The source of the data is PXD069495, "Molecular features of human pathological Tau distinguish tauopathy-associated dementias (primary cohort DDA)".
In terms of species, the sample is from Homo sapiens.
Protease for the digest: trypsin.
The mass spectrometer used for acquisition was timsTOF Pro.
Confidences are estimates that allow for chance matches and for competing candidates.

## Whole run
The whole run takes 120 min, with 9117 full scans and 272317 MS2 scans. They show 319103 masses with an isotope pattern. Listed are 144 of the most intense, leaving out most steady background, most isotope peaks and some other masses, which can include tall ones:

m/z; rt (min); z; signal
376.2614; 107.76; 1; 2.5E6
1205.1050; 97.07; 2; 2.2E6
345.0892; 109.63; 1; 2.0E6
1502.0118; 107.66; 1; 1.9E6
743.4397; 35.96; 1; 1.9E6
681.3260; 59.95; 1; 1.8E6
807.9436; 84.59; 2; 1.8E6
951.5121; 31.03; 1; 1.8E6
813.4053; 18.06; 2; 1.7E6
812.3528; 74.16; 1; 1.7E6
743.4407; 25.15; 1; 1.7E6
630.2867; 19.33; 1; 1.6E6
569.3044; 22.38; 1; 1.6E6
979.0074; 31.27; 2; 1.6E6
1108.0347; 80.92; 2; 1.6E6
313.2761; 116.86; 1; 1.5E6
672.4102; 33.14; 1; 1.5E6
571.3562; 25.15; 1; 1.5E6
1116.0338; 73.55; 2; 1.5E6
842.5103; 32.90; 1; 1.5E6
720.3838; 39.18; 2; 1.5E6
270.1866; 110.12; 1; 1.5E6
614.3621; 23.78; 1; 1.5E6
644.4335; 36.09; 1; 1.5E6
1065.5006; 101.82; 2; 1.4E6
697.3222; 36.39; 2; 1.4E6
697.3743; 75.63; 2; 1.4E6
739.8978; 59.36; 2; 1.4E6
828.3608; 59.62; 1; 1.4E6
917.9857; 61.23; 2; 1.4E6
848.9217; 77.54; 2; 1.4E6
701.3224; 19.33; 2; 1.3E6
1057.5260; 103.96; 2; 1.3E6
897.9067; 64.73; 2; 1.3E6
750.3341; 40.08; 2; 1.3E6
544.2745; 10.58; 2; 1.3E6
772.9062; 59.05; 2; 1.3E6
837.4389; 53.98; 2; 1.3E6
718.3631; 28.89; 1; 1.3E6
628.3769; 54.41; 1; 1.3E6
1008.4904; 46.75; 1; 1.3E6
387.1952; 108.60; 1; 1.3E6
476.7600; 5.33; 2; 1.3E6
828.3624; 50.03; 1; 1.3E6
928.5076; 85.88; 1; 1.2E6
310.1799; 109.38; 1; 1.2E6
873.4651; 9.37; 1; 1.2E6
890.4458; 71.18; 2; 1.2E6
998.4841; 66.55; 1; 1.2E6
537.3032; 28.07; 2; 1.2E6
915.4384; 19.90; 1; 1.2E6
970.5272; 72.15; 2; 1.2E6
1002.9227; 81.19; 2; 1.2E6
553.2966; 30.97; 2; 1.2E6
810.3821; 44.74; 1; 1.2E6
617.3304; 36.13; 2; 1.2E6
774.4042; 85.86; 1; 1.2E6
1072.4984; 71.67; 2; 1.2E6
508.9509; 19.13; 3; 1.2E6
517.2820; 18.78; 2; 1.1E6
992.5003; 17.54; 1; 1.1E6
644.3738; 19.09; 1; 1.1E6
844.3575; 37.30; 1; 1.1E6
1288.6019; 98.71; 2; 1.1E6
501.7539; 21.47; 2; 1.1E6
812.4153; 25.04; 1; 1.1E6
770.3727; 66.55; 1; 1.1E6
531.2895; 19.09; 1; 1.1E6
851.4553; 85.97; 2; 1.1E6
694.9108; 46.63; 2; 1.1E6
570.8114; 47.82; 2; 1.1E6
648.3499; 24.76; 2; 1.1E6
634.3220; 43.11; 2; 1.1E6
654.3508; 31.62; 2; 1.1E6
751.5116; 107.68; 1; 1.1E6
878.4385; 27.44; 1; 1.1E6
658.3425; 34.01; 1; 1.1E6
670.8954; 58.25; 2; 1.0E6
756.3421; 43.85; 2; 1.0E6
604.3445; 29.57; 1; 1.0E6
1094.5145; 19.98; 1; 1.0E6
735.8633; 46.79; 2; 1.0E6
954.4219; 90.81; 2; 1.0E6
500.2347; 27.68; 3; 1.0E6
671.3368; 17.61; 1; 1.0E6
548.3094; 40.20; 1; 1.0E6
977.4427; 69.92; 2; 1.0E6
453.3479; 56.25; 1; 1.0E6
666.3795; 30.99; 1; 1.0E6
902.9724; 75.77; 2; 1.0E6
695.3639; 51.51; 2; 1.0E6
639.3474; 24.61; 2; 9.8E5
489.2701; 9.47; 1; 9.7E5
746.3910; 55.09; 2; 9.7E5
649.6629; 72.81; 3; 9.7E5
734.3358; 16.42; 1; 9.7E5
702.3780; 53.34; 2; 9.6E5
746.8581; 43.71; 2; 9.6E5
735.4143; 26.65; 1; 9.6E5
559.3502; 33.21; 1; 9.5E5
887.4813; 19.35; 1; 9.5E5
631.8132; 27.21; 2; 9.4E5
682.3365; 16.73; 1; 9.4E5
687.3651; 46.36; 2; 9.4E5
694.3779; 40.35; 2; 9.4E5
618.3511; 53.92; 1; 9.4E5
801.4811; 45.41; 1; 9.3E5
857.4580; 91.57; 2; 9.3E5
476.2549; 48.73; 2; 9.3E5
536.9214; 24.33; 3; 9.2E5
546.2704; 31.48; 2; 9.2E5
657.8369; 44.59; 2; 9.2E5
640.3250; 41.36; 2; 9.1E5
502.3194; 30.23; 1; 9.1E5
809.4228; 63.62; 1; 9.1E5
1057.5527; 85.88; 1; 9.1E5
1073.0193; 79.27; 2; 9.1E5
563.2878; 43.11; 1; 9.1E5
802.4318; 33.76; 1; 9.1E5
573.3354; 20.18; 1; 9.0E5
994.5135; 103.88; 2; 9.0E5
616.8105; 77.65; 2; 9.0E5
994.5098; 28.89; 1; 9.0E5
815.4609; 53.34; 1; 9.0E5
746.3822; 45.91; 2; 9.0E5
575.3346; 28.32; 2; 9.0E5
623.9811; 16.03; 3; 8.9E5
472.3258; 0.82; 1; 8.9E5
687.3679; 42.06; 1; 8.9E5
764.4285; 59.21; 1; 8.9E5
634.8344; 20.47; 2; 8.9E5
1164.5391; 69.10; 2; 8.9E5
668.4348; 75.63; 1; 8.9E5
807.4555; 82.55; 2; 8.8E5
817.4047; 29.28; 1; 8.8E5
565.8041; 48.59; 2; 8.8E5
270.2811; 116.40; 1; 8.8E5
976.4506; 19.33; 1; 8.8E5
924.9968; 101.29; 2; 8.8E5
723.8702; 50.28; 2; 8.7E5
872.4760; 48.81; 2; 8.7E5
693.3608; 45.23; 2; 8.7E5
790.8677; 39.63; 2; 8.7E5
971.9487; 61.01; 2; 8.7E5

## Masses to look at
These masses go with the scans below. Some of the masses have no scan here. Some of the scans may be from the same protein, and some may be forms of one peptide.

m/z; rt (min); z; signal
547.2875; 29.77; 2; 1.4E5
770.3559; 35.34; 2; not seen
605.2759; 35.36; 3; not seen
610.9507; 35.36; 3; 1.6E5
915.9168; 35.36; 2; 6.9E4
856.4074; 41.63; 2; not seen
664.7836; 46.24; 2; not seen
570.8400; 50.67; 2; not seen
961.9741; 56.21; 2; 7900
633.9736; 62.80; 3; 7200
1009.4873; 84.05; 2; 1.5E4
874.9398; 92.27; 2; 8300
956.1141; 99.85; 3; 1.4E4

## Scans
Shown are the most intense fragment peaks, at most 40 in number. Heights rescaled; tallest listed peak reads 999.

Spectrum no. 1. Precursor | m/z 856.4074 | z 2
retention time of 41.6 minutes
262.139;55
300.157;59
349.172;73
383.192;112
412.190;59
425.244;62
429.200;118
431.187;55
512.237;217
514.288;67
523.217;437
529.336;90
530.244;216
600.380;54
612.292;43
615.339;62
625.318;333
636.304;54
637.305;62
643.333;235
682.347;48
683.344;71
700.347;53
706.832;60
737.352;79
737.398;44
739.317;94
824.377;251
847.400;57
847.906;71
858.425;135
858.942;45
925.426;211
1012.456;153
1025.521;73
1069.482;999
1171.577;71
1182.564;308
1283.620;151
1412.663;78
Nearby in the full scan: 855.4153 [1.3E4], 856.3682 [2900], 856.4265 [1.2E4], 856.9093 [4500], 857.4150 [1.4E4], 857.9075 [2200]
Fragment ions: 262.139 -> y2 +DK, 349.172 -> y3 +S, 523.217 -> y4 +C[Propionamide], 636.304 -> y5 +I, 737.352 -> y6 +T, 824.377 -> y7 +S, 925.426 -> y8 +T, 1012.456 -> y9 +S, 1069.482 -> y10 +G, 1182.564 -> y11 +L, 1283.620 -> y12 +T, 1412.663 -> y13 +E, 706.832 -> y13^2, 300.157 -> b3 +EAV, 429.200 -> b4 +E, 530.244 -> b5 +T, 643.333 -> b6 +L, 700.347 -> b7 +G, 512.237 -> b5-18, 625.318 -> b6-18, 682.347 -> b7-18, 1171.577 -> b12-18, 615.339 -> a6, 847.400 -> prec-18^2, 847.906 -> prec-17^2
Candidate peptides:
1. EAVETLGSTSTIC[Propionamide]SDK (prob. 99%)
From: Sodium/potassium-transporting ATPase subunit alpha-3 (ATP1A3, P13637) (or a close relative)

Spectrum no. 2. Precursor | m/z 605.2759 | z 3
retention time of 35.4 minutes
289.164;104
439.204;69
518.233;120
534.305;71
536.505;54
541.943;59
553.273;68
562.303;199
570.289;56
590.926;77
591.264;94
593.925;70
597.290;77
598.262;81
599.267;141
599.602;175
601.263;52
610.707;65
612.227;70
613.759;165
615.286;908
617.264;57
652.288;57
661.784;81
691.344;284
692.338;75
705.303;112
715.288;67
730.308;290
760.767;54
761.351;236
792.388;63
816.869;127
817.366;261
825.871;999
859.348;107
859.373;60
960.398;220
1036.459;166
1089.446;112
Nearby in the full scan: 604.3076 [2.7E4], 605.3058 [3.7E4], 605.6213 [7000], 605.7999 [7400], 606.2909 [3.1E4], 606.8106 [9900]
Fragment ions: none made
Candidate peptides: no peptide assigned

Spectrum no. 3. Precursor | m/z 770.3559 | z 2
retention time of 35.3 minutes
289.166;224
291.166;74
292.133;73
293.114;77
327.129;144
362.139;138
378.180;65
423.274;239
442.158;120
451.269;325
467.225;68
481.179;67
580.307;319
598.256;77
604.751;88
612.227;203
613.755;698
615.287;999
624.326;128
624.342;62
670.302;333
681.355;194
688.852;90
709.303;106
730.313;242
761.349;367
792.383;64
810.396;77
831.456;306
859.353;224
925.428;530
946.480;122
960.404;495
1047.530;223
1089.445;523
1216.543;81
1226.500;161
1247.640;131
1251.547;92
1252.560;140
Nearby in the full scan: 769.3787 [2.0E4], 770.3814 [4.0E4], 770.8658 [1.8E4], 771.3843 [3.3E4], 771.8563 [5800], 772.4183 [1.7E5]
Fragment ions: 289.166 -> y2 +NR, 615.287 -> y5 +PND, 730.313 -> y6 +D, 859.353 -> y7 +E, 960.404 -> y8 +T, 1089.445 -> y9 +E, 1226.500 -> y10 +H, 613.755 -> y10^2, 670.302 -> y11^2 +I, 451.269 -> b4, 580.307 -> b5 +E, 681.355 -> b6 +T, 810.396 -> b7 +E, 925.428 -> b8 +D, 1251.547 -> b11 +PND, 598.256 -> y5-17, 604.751 -> y10-18^2, 792.383 -> b7-18, 423.274 -> a4, 761.349 -> prec-18^2, 327.129 -> internal-DPN, 442.158 -> internal-DPND, 467.225 -> internal-SIHE, 1252.560 -> b11+i
Candidate peptides:
1. LSIHETEDPNDNR (prob. 99%)
From: Sodium/potassium-transporting ATPase subunit alpha-3 (ATP1A3, P13637)

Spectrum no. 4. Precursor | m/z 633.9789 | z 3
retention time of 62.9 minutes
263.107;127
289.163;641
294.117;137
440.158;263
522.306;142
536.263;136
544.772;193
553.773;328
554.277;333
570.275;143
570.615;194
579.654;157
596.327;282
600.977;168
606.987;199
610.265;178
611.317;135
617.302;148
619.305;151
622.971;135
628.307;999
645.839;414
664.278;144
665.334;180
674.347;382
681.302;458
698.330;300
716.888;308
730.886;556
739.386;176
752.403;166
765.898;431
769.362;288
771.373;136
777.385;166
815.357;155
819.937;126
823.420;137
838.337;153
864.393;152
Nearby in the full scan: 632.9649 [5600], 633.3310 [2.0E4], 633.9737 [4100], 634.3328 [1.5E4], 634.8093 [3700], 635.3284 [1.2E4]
Fragment ions: 289.163 -> y2 +NR, 440.158 -> y3 +C[Trioxidation], 610.265 -> y5 +GL, 681.302 -> y6 +A, 698.330 -> b6, 769.362 -> b7 +A, 553.773 -> b10^2 +LSH, 645.839 -> b12^2 +IA, 674.347 -> b13^2 +G, 730.886 -> b14^2 +L, 664.278 -> y6-17, 294.117 -> b3-18, 544.772 -> b10-18^2, 628.307 -> prec-17^3, 554.277 -> b10^2+i
Candidate peptides:
1. SSHTWVALSHIAGLC[Trioxidation]NR (prob. 90%)
From: Sodium/potassium-transporting ATPase subunit alpha-3 (ATP1A3, P13637)

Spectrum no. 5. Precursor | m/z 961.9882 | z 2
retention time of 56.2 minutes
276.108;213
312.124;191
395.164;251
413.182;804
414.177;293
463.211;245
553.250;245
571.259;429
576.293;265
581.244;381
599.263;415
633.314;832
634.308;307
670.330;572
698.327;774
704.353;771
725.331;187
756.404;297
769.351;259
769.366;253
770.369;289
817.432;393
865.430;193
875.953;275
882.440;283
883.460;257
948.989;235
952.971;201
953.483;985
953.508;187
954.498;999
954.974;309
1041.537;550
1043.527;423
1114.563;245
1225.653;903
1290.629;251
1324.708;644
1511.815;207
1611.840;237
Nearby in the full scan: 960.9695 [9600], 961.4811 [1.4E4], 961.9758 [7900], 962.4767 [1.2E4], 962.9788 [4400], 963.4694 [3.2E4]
Compared with scan 4, this peptide measures about 23.05 Da heavier. Shared peaks include scan 4's b6 and b7. Shifted by that mass: scan 4's y3 to 463.211, y5 to 633.314, y6 to 704.353.
Fragment ions: 463.211 -> y3 +C[Propionamide]NR, 576.293 -> y4 +L, 633.314 -> y5 +G, 704.353 -> y6 +A, 817.432 -> y7 +I, 954.498 -> y8 +H, 1041.537 -> y9 +S, 1225.653 -> y11 +AL, 1324.708 -> y12 +V, 1611.840 -> y14 +TW, 413.182 -> b4, 599.263 -> b5 +W, 698.327 -> b6 +V, 769.366 -> b7 +A, 882.440 -> b8 +L, 395.164 -> b4-18, 581.244 -> b5-18, 670.330 -> a6, 952.971 -> prec-18^2, 953.483 -> prec-17^2
Candidate peptides:
1. SSHTWVALSHIAGLC[Propionamide]NR (prob. 99%)
From: Sodium/potassium-transporting ATPase subunit alpha-3 (ATP1A3, P13637)

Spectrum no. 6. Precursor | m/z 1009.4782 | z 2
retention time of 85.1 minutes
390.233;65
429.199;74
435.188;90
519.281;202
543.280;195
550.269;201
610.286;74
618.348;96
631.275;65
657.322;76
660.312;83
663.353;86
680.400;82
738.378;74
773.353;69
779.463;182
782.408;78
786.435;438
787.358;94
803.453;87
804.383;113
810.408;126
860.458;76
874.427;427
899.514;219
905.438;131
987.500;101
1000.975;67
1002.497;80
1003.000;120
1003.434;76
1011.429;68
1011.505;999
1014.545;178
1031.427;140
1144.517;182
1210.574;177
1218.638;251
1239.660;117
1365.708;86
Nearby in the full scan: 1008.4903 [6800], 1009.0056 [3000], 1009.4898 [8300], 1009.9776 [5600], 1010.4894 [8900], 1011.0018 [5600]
Fragment ions: none made
Candidate peptides: not identified

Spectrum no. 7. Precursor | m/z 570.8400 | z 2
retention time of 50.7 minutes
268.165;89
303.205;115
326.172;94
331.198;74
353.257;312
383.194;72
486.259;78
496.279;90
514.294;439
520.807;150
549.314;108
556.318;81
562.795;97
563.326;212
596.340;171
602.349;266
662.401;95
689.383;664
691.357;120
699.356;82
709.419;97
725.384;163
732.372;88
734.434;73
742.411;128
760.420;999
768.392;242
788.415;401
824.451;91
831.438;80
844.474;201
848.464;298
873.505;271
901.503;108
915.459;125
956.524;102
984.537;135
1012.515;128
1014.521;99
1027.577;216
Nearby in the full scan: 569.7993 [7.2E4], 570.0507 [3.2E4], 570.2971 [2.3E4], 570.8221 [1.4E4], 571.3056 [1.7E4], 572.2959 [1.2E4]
Fragment ions: 303.205 -> y3 +VGK, 602.349 -> y6 +GLE, 689.383 -> y7 +S, 760.420 -> y8 +A, 873.505 -> y9 +L, 1027.577 -> y11 +AT[Dehydrated], 514.294 -> y11^2, 268.165 -> b3 +IAT[Dehydrated], 596.340 -> b7, 709.419 -> b8 +L, 742.411 -> y8-18
Candidate peptides:
1. IAT[Dehydrated]LASGLEVGK (prob. 90%)
From: Sodium/potassium-transporting ATPase subunit alpha-3 (ATP1A3, P13637)

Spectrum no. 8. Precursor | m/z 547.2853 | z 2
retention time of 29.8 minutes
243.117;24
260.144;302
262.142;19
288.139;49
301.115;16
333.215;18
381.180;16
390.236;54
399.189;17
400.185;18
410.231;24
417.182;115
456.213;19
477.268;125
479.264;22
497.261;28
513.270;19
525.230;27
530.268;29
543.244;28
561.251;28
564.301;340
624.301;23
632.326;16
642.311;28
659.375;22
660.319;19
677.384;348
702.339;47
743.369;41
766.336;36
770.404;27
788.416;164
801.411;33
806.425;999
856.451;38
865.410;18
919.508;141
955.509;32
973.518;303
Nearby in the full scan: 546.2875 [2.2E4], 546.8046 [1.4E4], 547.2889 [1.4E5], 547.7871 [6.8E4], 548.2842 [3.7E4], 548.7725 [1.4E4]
Fragment ions: 333.215 -> y3 +SVK, 390.236 -> y4 +G, 477.268 -> y5 +S, 564.301 -> y6 +S, 677.384 -> y7 +L, 806.425 -> y8 +E, 919.508 -> y9 +I, 288.139 -> b2 +C[Propionamide]I, 417.182 -> b3 +E, 530.268 -> b4 +L, 659.375 -> y7-18, 788.416 -> y8-18, 260.144 -> a2
Candidate peptides:
1. C[Propionamide]IELSSGSVK (prob. 99%)
From: Sodium/potassium-transporting ATPase subunit alpha-3 (ATP1A3, P13637)

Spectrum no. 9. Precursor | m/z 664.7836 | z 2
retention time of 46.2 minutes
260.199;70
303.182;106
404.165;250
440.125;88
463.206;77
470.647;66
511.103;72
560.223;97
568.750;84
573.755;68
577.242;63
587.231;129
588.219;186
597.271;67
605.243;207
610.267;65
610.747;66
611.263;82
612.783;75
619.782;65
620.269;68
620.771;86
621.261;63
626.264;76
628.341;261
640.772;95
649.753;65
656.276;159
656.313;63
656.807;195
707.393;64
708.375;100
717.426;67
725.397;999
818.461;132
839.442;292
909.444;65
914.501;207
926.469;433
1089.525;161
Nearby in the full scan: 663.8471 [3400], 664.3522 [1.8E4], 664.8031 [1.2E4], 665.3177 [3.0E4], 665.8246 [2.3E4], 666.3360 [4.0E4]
Fragment ions: 260.199 -> y2 +LK, 818.461 -> y8, 511.103 -> b5, 656.276 -> prec-17^2
Candidate peptides:
1. DVAGDASESALLK + an iron(III) ion in place of three protons (+52.911 Da) (site open) (prob. 40%)
From: Sodium/potassium-transporting ATPase subunit alpha-3 (ATP1A3, P13637), if the peptide is right

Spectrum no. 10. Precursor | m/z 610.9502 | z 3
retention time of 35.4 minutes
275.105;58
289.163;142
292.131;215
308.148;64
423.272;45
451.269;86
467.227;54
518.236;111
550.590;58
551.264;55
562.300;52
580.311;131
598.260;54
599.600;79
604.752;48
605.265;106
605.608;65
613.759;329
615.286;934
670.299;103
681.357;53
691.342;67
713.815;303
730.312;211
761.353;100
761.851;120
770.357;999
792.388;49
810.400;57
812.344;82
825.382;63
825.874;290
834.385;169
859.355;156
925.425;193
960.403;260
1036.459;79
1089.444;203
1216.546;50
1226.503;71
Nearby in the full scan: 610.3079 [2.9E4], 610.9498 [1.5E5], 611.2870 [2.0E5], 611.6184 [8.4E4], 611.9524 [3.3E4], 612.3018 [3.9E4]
Compared with scan 3, the neutral mass is about 291.13 Da heavier. Recurring here: scan 3's y5, y6, y7, y8, y9, y10, y10^2 and y11^2. Moved by the same mass: that scan's b8 to 1216.546 (b10 here).
Fragment ions: 289.163 -> y2 +NR, 518.236 -> y4 +ND, 615.286 -> y5 +P, 308.148 -> y5^2, 730.312 -> y6 +D, 859.355 -> y7 +E, 960.403 -> y8 +T, 1089.444 -> y9 +E, 1226.503 -> y10 +H, 613.759 -> y10^2, 670.299 -> y11^2 +I, 713.815 -> y12^2 +S, 770.357 -> y13^2 +L, 834.385 -> y14^2 +Q, 292.131 -> b2 +YQ, 551.264 -> b9^2, 1216.546 -> b10 +D, 598.260 -> y5-17, 604.752 -> y10-18^2, 761.353 -> y13-18^2, 761.851 -> y13-17^2, 825.382 -> y14-18^2, 825.874 -> y14-17^2, 275.105 -> b2-17, 605.265 -> prec-17^3, 451.269 -> internal-LSIH, 467.227 -> internal-SIHE
Candidate peptides:
1. YQLSIHETEDPNDNR (prob. 99%)
From: Sodium/potassium-transporting ATPase subunit alpha-3 (ATP1A3, P13637)

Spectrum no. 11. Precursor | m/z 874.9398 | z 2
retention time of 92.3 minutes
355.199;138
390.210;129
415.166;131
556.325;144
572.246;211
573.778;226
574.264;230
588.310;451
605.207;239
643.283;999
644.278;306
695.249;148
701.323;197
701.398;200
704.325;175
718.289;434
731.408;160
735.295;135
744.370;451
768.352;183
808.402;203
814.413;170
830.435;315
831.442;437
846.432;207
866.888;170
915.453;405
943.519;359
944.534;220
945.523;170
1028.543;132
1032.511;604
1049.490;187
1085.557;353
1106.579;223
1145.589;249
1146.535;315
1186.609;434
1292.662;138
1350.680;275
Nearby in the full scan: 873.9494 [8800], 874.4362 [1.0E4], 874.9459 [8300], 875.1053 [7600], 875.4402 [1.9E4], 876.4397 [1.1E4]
Fragment ions: 588.310 -> y6, 701.398 -> y7 +L, 830.435 -> y8 +E, 943.519 -> y9 +L, 1106.579 -> y10 +Y, 572.246 -> b5, 643.283 -> b6 +A
Candidate peptides:
1. [Glu->pyro-Glu]-EAFQNAYLELGGLGER (prob. 40%)
From: Sodium/potassium-transporting ATPase subunit alpha-3 (ATP1A3, P13637) (or a close relative), if the peptide is right

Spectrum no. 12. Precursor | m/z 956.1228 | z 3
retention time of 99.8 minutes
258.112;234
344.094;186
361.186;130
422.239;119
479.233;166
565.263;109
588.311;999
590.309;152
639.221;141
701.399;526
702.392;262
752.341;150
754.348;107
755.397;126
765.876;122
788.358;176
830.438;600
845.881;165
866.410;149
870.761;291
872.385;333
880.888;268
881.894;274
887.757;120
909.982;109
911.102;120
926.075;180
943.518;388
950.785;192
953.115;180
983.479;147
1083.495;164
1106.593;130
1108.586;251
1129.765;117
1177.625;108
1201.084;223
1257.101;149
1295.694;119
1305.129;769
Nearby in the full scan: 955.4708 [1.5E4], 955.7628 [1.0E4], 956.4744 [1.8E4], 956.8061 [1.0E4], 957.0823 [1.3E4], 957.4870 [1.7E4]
Fragment ions: 361.186 -> y3 +GER, 588.311 -> y6 +GGL, 701.399 -> y7 +L, 830.438 -> y8 +E, 943.518 -> y9 +L, 1106.593 -> y10 +Y, 1177.625 -> y11 +A, 1305.129 -> y23^2, 258.112 -> b2 +EQ, 788.358 -> b13^2, 880.888 -> b15^2 +NA, 1083.495 -> b18^2 +YLE, 565.263 -> b5-18, 872.385 -> b15-17^2
Candidate peptides:
1. EQPLDEEMKEAFQNAYLELGGLGER (prob. 90%)
From: Sodium/potassium-transporting ATPase subunit alpha-3 (ATP1A3, P13637)

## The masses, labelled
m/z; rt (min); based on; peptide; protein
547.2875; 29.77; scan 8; C[Propionamide]IELSSGSVK; ATP1A3
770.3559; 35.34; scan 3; LSIHETEDPNDNR; ATP1A3
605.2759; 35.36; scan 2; no label; -
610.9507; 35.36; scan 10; YQLSIHETEDPNDNR; ATP1A3
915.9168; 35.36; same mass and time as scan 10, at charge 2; YQLSIHETEDPNDNR; ATP1A3
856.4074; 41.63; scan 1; EAVETLGSTSTIC[Propionamide]SDK; ATP1A3 (or a close relative)
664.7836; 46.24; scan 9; DVAGDASESALLK and an iron(III) ion in place of three protons (+52.911 Da), position not fixed by the fragments (only a guess); ATP1A3, if the peptide is right
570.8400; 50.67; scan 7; IAT[Dehydrated]LASGLEVGK; ATP1A3
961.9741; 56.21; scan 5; SSHTWVALSHIAGLC[Propionamide]NR; ATP1A3
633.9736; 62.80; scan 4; SSHTWVALSHIAGLC[Trioxidation]NR; ATP1A3
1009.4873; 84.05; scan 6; no label; -
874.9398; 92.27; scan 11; [Glu->pyro-Glu]-EAFQNAYLELGGLGER (only a guess); ATP1A3 (or a close relative), if the peptide is right
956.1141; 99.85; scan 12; EQPLDEEMKEAFQNAYLELGGLGER; ATP1A3

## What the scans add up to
- Scans 1, 3, 4, 5, 7, 8, 10 and 12: 7 peptides of Sodium/potassium-transporting ATPase subunit alpha-3 (ATP1A3, P13637). These scans cover residues 260-271, 352-367, 404-420, 449-458, 478-492 and 517-541 of its 1013 residues. 1 of the peptides could also come from a close relative. Scans 9 and 11 may belong here too.